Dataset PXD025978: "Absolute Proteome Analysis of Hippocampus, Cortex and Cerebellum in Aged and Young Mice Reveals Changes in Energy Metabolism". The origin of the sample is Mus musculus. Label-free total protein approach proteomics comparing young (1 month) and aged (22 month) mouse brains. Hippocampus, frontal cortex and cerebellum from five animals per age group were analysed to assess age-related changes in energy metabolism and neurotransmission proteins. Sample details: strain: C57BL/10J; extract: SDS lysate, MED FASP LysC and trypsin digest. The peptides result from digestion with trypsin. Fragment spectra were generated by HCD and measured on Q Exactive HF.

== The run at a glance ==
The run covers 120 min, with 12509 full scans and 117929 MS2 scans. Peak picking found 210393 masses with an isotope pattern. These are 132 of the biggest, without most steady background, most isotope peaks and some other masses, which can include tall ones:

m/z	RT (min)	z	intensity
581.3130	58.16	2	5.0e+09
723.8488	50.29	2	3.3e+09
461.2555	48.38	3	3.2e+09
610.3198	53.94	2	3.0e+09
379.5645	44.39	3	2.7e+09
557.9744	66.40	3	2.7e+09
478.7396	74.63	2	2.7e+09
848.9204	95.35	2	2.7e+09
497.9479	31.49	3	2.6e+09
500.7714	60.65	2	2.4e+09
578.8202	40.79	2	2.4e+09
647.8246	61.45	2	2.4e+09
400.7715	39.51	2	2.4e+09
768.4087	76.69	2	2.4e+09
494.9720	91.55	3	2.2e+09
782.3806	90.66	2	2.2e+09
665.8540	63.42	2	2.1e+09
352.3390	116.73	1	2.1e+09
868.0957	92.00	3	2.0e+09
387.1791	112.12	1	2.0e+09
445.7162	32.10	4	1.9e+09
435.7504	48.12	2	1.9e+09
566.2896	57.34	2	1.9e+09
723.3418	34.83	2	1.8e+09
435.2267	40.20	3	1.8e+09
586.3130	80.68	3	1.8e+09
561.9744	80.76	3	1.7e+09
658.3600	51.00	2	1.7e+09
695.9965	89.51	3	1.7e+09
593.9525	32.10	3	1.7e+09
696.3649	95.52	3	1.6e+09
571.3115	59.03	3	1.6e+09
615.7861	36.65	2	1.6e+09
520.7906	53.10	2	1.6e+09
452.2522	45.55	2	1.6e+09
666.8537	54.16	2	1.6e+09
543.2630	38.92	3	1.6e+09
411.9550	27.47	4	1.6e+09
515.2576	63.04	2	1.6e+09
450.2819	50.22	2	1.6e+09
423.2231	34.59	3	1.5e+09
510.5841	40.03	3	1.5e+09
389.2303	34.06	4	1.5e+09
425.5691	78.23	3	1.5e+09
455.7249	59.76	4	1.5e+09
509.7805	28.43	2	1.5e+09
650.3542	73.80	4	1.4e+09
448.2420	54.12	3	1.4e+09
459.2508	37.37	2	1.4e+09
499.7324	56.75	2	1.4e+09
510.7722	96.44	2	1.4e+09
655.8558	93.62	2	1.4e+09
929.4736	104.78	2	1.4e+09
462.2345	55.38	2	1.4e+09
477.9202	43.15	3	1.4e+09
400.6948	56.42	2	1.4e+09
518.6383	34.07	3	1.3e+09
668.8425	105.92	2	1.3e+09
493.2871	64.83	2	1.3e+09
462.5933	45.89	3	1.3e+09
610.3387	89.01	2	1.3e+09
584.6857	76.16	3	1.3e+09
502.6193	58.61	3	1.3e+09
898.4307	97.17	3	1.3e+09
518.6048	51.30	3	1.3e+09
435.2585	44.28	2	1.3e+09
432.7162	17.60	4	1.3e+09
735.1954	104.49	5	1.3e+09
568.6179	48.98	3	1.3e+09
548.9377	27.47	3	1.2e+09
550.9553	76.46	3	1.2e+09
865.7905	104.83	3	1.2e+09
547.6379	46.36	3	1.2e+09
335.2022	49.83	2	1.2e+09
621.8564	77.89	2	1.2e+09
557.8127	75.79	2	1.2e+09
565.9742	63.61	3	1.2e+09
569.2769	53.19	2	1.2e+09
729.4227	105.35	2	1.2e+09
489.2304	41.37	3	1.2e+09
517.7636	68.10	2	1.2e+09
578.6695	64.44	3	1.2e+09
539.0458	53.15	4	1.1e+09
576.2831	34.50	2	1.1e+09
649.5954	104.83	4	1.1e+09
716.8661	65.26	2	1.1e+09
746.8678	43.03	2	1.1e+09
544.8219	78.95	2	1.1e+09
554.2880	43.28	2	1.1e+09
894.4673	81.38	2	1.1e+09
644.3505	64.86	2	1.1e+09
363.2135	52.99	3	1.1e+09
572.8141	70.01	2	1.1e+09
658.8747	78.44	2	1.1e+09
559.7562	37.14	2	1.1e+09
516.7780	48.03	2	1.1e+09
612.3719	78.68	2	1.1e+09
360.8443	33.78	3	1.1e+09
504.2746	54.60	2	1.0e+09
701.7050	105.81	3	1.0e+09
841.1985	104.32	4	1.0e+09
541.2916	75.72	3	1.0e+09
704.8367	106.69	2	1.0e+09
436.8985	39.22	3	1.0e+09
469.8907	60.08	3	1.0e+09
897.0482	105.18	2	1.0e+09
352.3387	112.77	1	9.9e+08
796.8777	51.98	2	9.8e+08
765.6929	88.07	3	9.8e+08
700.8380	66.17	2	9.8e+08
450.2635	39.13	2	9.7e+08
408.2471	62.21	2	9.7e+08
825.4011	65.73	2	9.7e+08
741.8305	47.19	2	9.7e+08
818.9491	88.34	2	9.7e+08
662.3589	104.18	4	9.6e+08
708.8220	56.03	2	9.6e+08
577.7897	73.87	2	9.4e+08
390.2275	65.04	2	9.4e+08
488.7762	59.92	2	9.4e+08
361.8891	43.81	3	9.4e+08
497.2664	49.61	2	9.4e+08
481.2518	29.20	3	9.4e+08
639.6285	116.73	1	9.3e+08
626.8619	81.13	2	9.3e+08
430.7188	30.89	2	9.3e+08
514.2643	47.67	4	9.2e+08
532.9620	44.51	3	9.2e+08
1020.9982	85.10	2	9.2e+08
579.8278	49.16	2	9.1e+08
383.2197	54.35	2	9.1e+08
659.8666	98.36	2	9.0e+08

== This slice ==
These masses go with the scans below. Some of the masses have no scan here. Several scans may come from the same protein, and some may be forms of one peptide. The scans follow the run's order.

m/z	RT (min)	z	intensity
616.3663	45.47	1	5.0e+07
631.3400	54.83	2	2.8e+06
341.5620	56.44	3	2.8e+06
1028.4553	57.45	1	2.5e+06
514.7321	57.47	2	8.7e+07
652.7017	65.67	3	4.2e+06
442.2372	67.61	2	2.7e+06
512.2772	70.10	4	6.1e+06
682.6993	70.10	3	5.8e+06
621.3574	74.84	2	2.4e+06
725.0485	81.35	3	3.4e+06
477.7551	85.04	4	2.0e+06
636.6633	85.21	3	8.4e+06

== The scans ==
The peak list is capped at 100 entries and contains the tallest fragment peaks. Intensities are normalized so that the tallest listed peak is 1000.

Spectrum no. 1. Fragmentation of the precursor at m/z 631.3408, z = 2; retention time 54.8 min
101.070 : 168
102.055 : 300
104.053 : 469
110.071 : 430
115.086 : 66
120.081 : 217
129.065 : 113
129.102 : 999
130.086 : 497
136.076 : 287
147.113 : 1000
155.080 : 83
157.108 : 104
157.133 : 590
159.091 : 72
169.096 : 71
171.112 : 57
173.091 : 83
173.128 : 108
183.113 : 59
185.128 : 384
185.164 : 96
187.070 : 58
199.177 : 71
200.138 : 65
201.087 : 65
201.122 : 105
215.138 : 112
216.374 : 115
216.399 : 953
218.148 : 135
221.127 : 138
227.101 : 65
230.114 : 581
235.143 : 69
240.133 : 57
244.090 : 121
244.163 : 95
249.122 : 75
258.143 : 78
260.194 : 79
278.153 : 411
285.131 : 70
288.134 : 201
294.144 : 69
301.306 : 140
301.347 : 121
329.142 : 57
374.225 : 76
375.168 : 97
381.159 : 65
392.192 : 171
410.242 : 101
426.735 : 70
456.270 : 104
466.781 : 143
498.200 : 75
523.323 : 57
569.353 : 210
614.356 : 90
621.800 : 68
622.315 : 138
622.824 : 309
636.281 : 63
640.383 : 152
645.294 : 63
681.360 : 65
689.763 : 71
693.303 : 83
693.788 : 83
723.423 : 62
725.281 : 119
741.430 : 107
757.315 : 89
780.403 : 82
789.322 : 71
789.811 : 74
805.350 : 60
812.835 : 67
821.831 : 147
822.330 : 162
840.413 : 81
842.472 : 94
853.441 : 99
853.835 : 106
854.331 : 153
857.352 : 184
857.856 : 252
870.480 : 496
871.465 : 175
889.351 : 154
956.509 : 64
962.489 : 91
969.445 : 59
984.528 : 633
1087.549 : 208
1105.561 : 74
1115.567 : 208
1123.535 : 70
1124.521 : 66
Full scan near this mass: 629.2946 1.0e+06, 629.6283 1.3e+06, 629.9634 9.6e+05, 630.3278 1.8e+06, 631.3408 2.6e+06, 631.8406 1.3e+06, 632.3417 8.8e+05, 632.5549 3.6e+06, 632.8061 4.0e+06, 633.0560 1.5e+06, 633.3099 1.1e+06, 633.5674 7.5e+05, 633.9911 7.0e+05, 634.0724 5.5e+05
Best candidate: RWIIATENMK
Certainty: 99%
Other candidates: none
Protein: Large ribosomal subunit protein uL2m (Mrpl2, Q9D773)
Assigned peaks: y1 at 147.113; y2 at 278.153; y3 at 392.192; y9 at 1105.561; b3 at 456.270; b4 at 569.353; b5 at 640.383; b6 at 741.430; b7 at 870.480; b8 at 984.528; b9 at 1115.567; y1-H2O at 129.102; y1-NH3 at 130.086; y3-NH3 at 375.168; y9-H2O at 1087.549; b6-H2O at 723.423; b7-NH3 at 853.441; b7-H2O²⁺ at 426.735; parent-NH3²⁺ at 622.824; imm. E at 102.055; imm. M at 104.053; imm. W at 159.091

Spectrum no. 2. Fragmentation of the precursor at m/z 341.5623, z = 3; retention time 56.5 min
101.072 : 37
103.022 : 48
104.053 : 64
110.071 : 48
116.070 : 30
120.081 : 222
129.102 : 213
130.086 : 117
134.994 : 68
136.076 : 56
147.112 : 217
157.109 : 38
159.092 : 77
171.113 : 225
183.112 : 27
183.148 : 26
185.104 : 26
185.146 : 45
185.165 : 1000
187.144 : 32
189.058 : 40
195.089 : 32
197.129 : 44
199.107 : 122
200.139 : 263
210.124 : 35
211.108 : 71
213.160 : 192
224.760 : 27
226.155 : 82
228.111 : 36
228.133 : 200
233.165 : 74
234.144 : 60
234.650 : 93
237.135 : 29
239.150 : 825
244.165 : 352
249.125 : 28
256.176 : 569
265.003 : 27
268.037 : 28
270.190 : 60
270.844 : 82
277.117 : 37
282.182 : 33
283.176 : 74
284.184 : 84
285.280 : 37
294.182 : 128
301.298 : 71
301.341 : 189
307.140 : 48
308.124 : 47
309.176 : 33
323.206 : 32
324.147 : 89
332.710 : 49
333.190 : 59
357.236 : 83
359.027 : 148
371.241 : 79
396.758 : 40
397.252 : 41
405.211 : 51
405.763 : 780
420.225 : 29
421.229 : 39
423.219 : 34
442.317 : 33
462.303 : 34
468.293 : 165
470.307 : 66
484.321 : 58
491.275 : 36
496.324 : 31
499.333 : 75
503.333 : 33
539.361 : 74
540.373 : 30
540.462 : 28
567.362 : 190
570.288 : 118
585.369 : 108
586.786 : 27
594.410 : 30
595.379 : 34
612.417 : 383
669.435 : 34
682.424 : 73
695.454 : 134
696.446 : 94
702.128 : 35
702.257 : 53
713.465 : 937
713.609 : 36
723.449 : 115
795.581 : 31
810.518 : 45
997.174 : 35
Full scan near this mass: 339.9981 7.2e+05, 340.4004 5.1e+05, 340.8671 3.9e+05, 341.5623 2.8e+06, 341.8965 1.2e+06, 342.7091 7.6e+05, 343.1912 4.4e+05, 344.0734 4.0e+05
Best candidate: VLPTIRVPK
Certainty: 99%
Other candidates: none
Protein: Ubiquitin carboxyl-terminal hydrolase 5 (Usp5, P56399)
Assigned peaks: y1 at 147.112; y2 at 244.165; y4 at 499.333; y5 at 612.417; y6 at 713.465; y6²⁺ at 357.236; y7 at 810.518; y7²⁺ at 405.763; y7³⁺ at 270.844; y8²⁺ at 462.303; b2 at 213.160; y1-H2O at 129.102; y1-NH3 at 130.086; y2-H2O at 226.155; y6-H2O at 695.454; y6-NH3 at 696.446; y7-H2O²⁺ at 396.758; y7-NH3²⁺ at 397.252; a2 at 185.165; internal TIR at 371.241; internal PTIR at 468.293; internal TIRV at 470.307; internal PTIRV at 567.362

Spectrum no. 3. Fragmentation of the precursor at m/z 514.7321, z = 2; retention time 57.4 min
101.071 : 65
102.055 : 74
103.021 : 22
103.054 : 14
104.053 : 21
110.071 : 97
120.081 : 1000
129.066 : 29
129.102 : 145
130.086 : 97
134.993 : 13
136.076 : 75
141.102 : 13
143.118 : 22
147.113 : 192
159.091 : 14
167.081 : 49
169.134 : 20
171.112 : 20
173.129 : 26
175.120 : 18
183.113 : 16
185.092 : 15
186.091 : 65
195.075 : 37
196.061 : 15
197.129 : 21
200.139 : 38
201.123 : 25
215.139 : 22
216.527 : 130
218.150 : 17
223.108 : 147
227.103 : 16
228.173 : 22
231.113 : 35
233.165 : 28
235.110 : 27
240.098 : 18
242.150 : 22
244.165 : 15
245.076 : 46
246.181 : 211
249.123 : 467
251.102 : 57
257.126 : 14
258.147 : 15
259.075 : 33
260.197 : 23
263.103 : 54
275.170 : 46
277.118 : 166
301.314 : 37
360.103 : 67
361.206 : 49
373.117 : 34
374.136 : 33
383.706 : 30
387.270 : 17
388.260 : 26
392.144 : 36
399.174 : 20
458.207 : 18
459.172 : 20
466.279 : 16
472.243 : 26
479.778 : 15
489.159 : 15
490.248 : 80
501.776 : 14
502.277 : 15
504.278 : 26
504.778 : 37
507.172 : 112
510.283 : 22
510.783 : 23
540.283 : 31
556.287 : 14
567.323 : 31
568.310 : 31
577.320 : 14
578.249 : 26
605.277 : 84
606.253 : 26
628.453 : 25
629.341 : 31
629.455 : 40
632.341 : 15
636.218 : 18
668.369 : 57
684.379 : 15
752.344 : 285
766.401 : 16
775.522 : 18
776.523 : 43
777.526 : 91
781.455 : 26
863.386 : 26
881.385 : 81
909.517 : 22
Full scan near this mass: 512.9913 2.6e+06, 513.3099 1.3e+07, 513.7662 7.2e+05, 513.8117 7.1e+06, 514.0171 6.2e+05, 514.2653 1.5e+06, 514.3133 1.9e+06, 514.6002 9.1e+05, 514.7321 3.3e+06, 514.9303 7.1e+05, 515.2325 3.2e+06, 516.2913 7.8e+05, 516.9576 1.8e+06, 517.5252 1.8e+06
Best candidate: FEFDEDVK
Certainty: 99%
Other candidates: none
Protein: Ubiquitin carboxyl-terminal hydrolase 5 (Usp5, P56399)
Assigned peaks: y1 at 147.113; y2 at 246.181; y3 at 361.206; y4 at 490.248; y5 at 605.277; y6 at 752.344; y7 at 881.385; b2 at 277.118; y1-H2O at 129.102; y1-NH3 at 130.086; y2-H2O at 228.173; y4-H2O at 472.243; a2 at 249.123; internal FD-CO at 235.110; internal DE at 245.076; internal FD at 263.103; internal DED at 360.103; internal EFD-H2O at 374.136; internal EFD at 392.144; internal DEDV at 459.172; internal FDED at 507.172; imm. E at 102.055; imm. F at 120.081

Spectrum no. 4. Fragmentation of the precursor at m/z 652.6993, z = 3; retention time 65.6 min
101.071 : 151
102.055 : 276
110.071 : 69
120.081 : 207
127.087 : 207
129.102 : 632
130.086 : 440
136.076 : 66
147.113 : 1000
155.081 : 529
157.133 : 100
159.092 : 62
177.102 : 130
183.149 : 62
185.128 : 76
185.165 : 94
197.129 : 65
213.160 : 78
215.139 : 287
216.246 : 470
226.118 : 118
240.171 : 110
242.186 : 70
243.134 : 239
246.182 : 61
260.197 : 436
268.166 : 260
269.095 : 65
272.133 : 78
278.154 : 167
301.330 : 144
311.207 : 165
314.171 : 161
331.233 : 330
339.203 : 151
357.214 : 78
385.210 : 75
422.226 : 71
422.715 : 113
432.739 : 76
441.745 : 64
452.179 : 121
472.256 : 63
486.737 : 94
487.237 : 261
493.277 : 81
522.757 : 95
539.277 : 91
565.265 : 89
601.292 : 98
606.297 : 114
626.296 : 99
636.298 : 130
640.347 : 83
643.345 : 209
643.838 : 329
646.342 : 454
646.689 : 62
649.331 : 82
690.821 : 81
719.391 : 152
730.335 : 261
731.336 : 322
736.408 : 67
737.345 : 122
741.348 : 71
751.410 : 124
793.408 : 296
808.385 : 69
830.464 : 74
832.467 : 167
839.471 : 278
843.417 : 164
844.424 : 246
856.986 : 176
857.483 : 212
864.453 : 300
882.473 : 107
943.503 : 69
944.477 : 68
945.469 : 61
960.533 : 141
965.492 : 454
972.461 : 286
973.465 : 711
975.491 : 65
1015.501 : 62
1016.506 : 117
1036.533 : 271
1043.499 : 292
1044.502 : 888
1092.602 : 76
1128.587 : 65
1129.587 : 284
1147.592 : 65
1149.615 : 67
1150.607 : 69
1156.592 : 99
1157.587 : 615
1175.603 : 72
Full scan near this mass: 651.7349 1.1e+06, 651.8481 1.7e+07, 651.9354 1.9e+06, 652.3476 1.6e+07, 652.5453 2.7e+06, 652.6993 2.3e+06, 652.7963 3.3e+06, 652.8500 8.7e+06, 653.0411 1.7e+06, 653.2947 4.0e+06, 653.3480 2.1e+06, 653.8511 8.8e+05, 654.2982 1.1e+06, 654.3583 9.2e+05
Best candidate: ELAGRVQQIQLLGRDMK at M+1
Certainty: 99%
Other candidates: none
Protein: Golgi-associated PDZ and coiled-coil motif-containing protein (Gopc, Q8BH60)
Assigned peaks: y1 at 147.113; y2 at 278.154; y5 at 606.297; y6 at 719.391; y7 at 832.467; y8 at 960.533; y15²⁺ at 856.986; b2 at 243.134; b3 at 314.171; b8 at 882.473; b8²⁺ at 441.745; b15²⁺ at 839.471; y1-H2O at 129.102; y1-NH3 at 130.086; y8-NH3 at 943.503; y8-NH3²⁺ at 472.256; b7-H2O at 736.408; b8-H2O at 864.453; b8-H2O²⁺ at 432.739; b15-H2O²⁺ at 830.464; a1 at 102.055; a2 at 215.139; parent-NH3³⁺ at 646.689; imm. Q at 101.071; y15²⁺ iso1 at 857.483

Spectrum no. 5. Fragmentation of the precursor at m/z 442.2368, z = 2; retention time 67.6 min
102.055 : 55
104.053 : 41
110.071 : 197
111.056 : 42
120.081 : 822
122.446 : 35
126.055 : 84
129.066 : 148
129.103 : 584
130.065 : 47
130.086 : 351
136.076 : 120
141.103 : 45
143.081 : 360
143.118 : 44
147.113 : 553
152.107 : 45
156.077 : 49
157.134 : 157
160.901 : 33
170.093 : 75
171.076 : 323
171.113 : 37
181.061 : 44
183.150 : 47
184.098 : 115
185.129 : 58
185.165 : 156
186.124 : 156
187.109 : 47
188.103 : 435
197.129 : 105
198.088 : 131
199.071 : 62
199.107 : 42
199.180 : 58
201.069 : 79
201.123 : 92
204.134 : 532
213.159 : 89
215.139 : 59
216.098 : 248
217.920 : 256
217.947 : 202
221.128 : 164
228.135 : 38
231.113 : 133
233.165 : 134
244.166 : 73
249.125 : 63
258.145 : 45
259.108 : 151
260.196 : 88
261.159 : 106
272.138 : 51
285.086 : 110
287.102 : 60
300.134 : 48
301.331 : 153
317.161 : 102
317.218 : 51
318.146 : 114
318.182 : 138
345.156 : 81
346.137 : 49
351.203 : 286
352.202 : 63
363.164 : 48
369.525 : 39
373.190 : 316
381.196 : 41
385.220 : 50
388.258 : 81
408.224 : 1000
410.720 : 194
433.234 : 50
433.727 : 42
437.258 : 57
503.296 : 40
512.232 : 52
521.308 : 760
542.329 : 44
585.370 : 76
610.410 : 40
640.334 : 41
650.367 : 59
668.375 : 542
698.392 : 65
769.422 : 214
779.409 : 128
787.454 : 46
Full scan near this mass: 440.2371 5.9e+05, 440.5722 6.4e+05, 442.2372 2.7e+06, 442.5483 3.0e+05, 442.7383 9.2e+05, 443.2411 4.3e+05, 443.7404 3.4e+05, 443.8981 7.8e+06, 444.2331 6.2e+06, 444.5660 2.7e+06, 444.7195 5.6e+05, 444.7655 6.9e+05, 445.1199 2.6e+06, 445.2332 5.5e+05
Best candidate: NTFLGFGK
Certainty: 99%
Other candidates: none
Protein: Ubiquitin carboxyl-terminal hydrolase 5 (Usp5, P56399)
Assigned peaks: y1 at 147.113; y2 at 204.134; y3 at 351.203; y4 at 408.224; y5 at 521.308; y5²⁺ at 261.159; y6 at 668.375; y7 at 769.422; b2 at 216.098; b3 at 363.164; y1-H2O at 129.103; y1-NH3 at 130.086; y2-H2O at 186.124; y2-NH3 at 187.109; b2-H2O at 198.088; b2-NH3 at 199.071; b3-H2O at 345.156; b3-NH3 at 346.137; a2 at 188.103; parent-H2O²⁺ at 433.234; parent-NH3²⁺ at 433.727; internal LG-CO at 143.118; internal LG at 171.113; internal TF-CO at 221.128; internal TF-H2O at 231.113; internal TF at 249.125; internal FLG at 318.182; imm. F at 120.081

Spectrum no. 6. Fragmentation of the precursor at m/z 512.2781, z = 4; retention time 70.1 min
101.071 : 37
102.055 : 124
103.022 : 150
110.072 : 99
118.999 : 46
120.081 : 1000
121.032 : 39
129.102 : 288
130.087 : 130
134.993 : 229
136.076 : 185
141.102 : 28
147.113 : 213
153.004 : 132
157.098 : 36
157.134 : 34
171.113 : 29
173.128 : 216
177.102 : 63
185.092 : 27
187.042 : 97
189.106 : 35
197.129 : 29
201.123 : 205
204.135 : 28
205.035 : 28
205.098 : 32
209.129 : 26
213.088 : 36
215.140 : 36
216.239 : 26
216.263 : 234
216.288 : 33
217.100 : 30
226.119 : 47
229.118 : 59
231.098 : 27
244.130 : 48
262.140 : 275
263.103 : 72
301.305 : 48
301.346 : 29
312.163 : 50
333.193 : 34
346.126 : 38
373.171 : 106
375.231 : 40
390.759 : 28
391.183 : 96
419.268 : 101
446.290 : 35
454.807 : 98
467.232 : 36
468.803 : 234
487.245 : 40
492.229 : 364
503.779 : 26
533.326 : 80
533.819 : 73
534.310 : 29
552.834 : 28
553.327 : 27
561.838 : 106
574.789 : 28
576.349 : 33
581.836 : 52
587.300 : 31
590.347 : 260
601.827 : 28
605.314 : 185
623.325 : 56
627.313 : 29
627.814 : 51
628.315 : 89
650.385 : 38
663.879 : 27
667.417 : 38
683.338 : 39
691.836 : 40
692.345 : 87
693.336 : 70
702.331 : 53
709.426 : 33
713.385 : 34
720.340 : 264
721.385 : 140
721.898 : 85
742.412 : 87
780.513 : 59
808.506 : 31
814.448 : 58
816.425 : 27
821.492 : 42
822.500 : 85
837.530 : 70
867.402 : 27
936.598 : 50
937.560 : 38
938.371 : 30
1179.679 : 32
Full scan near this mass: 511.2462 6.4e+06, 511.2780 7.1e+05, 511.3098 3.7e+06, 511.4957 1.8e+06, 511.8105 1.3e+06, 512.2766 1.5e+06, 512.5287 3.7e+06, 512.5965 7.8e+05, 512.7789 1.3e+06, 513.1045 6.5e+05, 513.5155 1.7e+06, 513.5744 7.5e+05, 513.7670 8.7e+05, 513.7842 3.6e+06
Best candidate: KPTRLAIGVEGGFDLTEDK
Certainty: 99%
Other candidates: none
Protein: Ubiquitin carboxyl-terminal hydrolase 5 (Usp5, P56399)
Assigned peaks: y1 at 147.113; y2 at 262.140; y3 at 391.183; y4 at 492.229; y5 at 605.314; y6 at 720.340; y7 at 867.402; b6 at 667.417; b7 at 780.513; b7²⁺ at 390.759; b8 at 837.530; b8²⁺ at 419.268; b9 at 936.598; b9²⁺ at 468.803; b10²⁺ at 533.326; b11²⁺ at 561.838; b12 at 1179.679; b12²⁺ at 590.347; b13²⁺ at 663.879; b14²⁺ at 721.385; y1-H2O at 129.102; y1-NH3 at 130.087; y2-H2O at 244.130; y3-H2O at 373.171; y5-H2O at 587.300; y6-H2O at 702.331; b2-NH3 at 209.129; b11-H2O²⁺ at 552.834; b11-NH3²⁺ at 553.327; b12-NH3²⁺ at 581.836; internal GV at 157.098; internal IG at 171.113; internal GF-CO at 177.102; internal LT-H2O at 197.129; internal VE-CO at 201.123; internal GF at 205.098; internal TE-H2O at 213.088; internal LT at 215.140; internal VE at 229.118; internal TE at 231.098; internal FD at 263.103; internal TED at 346.126; imm. E at 102.055; imm. F at 120.081

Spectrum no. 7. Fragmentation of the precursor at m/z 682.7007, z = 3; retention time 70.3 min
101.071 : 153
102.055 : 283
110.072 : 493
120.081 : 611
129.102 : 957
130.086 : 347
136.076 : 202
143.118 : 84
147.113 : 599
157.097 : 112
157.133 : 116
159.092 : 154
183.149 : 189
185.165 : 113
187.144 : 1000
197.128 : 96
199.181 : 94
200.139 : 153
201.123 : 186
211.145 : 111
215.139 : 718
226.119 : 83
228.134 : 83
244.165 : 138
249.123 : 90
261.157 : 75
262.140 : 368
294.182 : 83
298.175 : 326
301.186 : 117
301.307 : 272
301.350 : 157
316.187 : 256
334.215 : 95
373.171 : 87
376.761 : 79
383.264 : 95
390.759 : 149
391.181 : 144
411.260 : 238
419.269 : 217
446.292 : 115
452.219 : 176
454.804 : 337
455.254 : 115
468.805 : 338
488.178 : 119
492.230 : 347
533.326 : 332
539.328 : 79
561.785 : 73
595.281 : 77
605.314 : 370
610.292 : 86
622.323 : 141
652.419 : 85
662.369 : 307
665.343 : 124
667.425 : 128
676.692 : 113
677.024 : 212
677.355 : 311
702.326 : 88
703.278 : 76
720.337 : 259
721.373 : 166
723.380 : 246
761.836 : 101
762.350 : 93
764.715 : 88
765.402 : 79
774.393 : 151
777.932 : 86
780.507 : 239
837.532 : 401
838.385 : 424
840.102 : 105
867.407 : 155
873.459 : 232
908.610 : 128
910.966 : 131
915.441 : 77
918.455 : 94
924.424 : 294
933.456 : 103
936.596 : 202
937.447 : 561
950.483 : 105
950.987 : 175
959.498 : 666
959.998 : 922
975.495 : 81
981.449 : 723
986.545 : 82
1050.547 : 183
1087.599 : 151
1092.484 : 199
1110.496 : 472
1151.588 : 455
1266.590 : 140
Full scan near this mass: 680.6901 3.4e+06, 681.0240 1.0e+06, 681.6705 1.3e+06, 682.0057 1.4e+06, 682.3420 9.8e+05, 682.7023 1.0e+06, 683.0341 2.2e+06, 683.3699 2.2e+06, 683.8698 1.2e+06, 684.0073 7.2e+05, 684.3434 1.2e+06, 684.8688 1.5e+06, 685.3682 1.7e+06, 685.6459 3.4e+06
The same neutral mass as scan 6, in a different charge state and at about the same time. Shared peaks include that scan's b10²⁺, y1, y2, y3, y4, y5, y6 and y7.
Best candidate: KPTRLAIGVEGGFDLTEDK
Certainty: 99%
Other candidates: none
Protein: Ubiquitin carboxyl-terminal hydrolase 5 (Usp5, P56399)
Assigned peaks: y1 at 147.113; y2 at 262.140; y3 at 391.181; y4 at 492.230; y5 at 605.314; y6 at 720.337; y7 at 867.407; y8 at 924.424; y9 at 981.449; y10 at 1110.496; y12 at 1266.590; y17²⁺ at 910.966; y18²⁺ at 959.498; b6 at 667.425; b6²⁺ at 334.215; b7 at 780.507; b7²⁺ at 390.759; b8 at 837.532; b8²⁺ at 419.269; b9 at 936.596; b9²⁺ at 468.805; b10²⁺ at 533.326; b15²⁺ at 777.932; b18²⁺ at 950.483; y1-H2O at 129.102; y1-NH3 at 130.086; y3-H2O at 373.171; y6-H2O at 702.326; y10-H2O at 1092.484; y18-NH3²⁺ at 950.987; parent-H2O³⁺ at 676.692; parent-NH3³⁺ at 677.024; internal PTRLA at 539.328; imm. E at 102.055; imm. F at 120.081; parent-NH3³⁺ iso1 at 677.355; y18²⁺ iso1 at 959.998

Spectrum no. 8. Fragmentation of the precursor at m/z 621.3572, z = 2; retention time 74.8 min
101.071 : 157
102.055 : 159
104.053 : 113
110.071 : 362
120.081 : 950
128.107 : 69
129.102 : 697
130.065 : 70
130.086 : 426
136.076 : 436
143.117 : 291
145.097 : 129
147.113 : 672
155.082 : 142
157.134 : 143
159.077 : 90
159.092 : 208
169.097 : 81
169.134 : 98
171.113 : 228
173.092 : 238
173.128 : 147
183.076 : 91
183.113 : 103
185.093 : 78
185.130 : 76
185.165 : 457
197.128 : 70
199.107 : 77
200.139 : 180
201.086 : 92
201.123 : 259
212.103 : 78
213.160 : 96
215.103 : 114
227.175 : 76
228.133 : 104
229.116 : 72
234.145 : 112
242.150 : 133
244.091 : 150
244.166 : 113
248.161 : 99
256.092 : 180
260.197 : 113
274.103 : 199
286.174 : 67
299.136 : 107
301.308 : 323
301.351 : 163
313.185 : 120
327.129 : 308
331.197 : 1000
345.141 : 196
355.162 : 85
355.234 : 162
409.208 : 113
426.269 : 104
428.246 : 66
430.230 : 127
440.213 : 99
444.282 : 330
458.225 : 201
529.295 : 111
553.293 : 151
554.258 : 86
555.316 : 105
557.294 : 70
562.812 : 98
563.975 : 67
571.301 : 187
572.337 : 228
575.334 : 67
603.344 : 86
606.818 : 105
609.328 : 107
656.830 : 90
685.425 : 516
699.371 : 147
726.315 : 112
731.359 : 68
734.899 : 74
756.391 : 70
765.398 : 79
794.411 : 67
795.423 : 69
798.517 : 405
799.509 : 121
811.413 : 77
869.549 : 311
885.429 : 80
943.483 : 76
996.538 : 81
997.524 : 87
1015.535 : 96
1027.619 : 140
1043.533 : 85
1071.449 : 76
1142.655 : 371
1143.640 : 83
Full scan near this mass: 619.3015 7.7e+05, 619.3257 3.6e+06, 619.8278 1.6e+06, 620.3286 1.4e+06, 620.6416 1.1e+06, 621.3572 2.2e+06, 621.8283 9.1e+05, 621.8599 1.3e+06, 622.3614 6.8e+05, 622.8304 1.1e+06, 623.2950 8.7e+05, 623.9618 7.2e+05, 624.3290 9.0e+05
Best candidate: VN(deam)GTAIIQLPSK
Certainty: 99%
Other candidates: none
Protein: Large ribosomal subunit protein uL2m (Mrpl2, Q9D773)
Assigned peaks: y1 at 147.113; y2 at 234.145; y3 at 331.197; y4 at 444.282; y5 at 572.337; y6 at 685.425; y7 at 798.517; y8 at 869.549; y10 at 1027.619; y11 at 1142.655; b2 at 215.103; b6 at 557.294; y1-H2O at 129.102; y1-NH3 at 130.086; y3-H2O at 313.185; y4-H2O at 426.269; y5-NH3 at 555.316; y11-H2O²⁺ at 562.812; b4-H2O at 355.162; a6 at 529.295; internal N(deam)GT-H2O at 256.092; internal N(deam)GT at 274.103; internal TAI at 286.174; internal N(deam)GTA at 345.141; internal IIQ at 355.234; imm. Q at 101.071

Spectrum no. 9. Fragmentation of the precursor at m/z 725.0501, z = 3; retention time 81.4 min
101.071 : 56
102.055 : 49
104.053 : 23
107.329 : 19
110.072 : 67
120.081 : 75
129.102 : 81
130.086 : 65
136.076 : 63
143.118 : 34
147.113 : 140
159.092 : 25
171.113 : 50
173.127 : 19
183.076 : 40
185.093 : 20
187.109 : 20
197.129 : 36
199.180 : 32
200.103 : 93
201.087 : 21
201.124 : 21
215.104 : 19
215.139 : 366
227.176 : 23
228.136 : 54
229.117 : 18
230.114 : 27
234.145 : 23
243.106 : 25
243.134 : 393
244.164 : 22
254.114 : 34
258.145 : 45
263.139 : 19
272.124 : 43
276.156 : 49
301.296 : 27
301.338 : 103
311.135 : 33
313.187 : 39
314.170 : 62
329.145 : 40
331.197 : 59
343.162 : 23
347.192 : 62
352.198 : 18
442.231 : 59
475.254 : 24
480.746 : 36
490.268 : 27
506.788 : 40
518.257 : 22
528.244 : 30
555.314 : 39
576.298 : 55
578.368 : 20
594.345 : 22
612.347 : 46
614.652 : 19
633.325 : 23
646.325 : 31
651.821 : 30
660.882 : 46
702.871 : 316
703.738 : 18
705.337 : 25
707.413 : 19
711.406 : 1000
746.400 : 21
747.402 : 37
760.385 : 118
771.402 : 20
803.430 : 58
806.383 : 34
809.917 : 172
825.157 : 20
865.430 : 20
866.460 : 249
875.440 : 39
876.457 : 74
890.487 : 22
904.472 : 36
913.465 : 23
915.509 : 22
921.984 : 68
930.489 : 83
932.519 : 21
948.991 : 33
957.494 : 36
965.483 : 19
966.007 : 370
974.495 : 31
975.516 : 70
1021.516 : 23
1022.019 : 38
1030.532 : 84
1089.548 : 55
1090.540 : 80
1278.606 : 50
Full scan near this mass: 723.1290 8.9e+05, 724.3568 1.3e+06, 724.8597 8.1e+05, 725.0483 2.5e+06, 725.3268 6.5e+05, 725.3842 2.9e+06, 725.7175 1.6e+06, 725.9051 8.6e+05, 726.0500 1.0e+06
Best candidate: LEAQLVDLRSELTETQAEK
Certainty: 99%
Other candidates: none
Protein: Golgi-associated PDZ and coiled-coil motif-containing protein (Gopc, Q8BH60)
Assigned peaks: y1 at 147.113; y2 at 276.156; y3 at 347.192; y4 at 475.254; y5 at 576.298; y6 at 705.337; y7 at 806.383; y11²⁺ at 646.325; y12²⁺ at 702.871; y13²⁺ at 760.385; y14²⁺ at 809.917; y15²⁺ at 866.460; y16²⁺ at 930.489; y17²⁺ at 966.007; y18²⁺ at 1030.532; b2 at 243.134; b3 at 314.170; b4 at 442.231; b5 at 555.314; y1-H2O at 129.102; y1-NH3 at 130.086; y2-H2O at 258.145; y16-NH3²⁺ at 921.984; y17-NH3²⁺ at 957.494; y18-H2O²⁺ at 1021.516; y18-NH3²⁺ at 1022.019; a2 at 215.139; internal EA-H2O at 183.076; internal VD-CO at 187.109; internal AQ at 200.103; internal EA at 201.087; internal DL-CO at 201.124; internal VD at 215.104; internal DL at 229.117; internal TQ at 230.114; internal EAQ-H2O at 311.135; internal AQL at 313.187; internal EAQ at 329.145; imm. Q at 101.071; imm. E at 102.055
Apparently also in the isolation window: VAGMDVELTVEER, 2+, precursor 724.35. Ions: b2 at 171.113; b3 at 228.136; y5 at 633.325; y6 at 746.400; y9 at 1089.548

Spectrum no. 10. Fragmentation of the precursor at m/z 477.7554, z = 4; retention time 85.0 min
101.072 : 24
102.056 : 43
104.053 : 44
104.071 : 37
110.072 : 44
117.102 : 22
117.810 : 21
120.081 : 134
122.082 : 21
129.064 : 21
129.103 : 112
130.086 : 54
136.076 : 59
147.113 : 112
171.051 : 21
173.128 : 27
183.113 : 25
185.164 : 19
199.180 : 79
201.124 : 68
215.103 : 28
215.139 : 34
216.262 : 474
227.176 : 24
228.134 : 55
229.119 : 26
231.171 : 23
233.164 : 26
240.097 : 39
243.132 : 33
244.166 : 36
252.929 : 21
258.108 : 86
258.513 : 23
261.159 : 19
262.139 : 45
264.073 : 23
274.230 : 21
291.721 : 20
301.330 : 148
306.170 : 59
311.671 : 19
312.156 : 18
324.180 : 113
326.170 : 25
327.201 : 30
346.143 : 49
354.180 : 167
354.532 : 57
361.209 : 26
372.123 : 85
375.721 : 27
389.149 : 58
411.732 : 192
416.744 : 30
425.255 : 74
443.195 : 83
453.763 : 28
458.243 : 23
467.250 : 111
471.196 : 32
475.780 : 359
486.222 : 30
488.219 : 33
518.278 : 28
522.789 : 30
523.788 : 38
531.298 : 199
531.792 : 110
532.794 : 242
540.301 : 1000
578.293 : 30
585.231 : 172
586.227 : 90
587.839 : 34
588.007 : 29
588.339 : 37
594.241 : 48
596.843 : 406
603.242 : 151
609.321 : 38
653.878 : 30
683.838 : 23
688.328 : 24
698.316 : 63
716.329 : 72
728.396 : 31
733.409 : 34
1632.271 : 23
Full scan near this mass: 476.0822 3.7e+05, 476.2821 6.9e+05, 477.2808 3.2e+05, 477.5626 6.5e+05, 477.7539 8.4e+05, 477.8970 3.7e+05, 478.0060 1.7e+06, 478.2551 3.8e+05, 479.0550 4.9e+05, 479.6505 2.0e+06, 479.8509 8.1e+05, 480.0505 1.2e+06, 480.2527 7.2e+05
Best candidate: QEMVDIIETVYRGARK
Certainty: 99%
Other candidates: none
Protein: Thioredoxin-like protein 4A (Txnl4a, P83877)
Assigned peaks: y1 at 147.113; y6²⁺ at 375.721; y7²⁺ at 425.255; y8²⁺ at 475.780; y9²⁺ at 540.301; y10²⁺ at 596.843; b2 at 258.108; b3 at 389.149; b4 at 488.219; b5 at 603.242; b6 at 716.329; y1-H2O at 129.103; y1-NH3 at 130.086; y6-NH3 at 733.409; y7-NH3²⁺ at 416.744; y9-H2O²⁺ at 531.298; y9-NH3²⁺ at 531.792; y10-H2O²⁺ at 587.839; b2-H2O at 240.097; b3-NH3 at 372.123; b4-NH3 at 471.196; b5-H2O at 585.231; b6-H2O at 698.316; a1 at 101.072; internal GA at 129.064; internal TV-CO at 173.128; internal TV-H2O at 183.113; internal II-CO at 199.180; internal TV at 201.124; internal VD at 215.103; internal IE-CO at 215.139; internal II at 227.176; internal DI at 229.119; internal IE at 243.132; internal MVD at 346.143; imm. E at 102.056; imm. M at 104.053; imm. Y at 136.076; y10-H2O²⁺ iso1 at 588.339

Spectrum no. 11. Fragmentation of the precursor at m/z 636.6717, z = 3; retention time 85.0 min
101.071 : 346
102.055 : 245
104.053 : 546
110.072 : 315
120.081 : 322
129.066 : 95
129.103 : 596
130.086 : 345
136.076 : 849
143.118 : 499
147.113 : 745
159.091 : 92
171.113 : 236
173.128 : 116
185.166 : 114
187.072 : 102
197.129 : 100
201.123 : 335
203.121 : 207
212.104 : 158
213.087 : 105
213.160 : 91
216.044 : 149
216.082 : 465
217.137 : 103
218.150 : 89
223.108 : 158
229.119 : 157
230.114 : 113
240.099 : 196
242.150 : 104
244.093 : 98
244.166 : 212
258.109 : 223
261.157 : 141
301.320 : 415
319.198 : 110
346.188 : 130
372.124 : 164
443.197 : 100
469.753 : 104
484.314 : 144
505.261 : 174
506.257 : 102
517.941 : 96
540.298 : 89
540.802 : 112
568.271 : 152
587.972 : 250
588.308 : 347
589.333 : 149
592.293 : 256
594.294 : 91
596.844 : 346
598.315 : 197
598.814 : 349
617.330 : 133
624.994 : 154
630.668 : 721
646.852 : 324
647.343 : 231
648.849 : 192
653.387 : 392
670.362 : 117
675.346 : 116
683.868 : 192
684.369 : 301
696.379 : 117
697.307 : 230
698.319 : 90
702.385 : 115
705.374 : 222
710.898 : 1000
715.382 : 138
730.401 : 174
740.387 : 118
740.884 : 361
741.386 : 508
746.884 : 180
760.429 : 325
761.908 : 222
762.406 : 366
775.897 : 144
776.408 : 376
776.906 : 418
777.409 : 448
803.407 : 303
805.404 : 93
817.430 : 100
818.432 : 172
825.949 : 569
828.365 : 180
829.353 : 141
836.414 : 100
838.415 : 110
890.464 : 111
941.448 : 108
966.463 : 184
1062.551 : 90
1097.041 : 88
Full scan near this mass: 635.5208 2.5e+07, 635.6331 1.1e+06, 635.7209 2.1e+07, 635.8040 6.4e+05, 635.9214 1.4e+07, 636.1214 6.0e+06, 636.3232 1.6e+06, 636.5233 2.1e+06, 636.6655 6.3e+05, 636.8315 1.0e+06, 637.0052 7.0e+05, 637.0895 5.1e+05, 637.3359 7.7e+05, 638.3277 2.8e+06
Same neutral mass as scan 10, in a different charge state and at about the same time. Shared peaks include that scan's b2, y1, y9²⁺ and y10²⁺.
Best candidate: QEMVDIIETVYRGARK
Certainty: 99%
Other candidates: none
Protein: Thioredoxin-like protein 4A (Txnl4a, P83877)
Assigned peaks: y1 at 147.113; y9²⁺ at 540.298; y10²⁺ at 596.844; y11²⁺ at 653.387; y12²⁺ at 710.898; y13²⁺ at 760.429; y14²⁺ at 825.949; y15²⁺ at 890.464; b2 at 258.109; b14²⁺ at 803.407; y1-H2O at 129.103; y1-NH3 at 130.086; y9-NH3 at 1062.551; y12-NH3²⁺ at 702.385; y14-NH3²⁺ at 817.430; b2-H2O at 240.099; b3-NH3 at 372.124; b6-H2O at 698.319; a1 at 101.071; a2 at 230.114; parent-H2O³⁺ at 630.668; imm. E at 102.055; imm. M at 104.053; imm. Y at 136.076; y9²⁺ iso1 at 540.802

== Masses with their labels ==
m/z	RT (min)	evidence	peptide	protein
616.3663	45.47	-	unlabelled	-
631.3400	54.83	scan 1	RWIIATENMK	Mrpl2
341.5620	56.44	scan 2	VLPTIRVPK	Usp5
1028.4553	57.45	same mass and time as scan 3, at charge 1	FEFDEDVK	Usp5
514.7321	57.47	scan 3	FEFDEDVK	Usp5
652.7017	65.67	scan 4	ELAGRVQQIQLLGRDMK at M+1	Gopc
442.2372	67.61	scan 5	NTFLGFGK	Usp5
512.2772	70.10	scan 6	KPTRLAIGVEGGFDLTEDK	Usp5
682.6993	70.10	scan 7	KPTRLAIGVEGGFDLTEDK	Usp5
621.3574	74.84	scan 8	VN(deam)GTAIIQLPSK	Mrpl2
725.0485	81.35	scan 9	LEAQLVDLRSELTETQAEK	Gopc
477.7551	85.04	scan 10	QEMVDIIETVYRGARK	Txnl4a
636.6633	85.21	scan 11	QEMVDIIETVYRGARK	Txnl4a

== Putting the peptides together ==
- Scans 1 and 8: 2 peptides of Large ribosomal subunit protein uL2m (Mrpl2, Q9D773). These scans cover residues 150-159 and 221-232 of its 306 residues.
- Scans 2, 3, 5, 6 and 7: 4 peptides of Ubiquitin carboxyl-terminal hydrolase 5 (Usp5, P56399). These scans cover residues 12-20, 48-55 and 95-121 of its 858 residues.
- Scans 4 and 9: 2 peptides of Golgi-associated PDZ and coiled-coil motif-containing protein (Gopc, Q8BH60). These scans cover residues 95-113 and 214-230 of its 463 residues.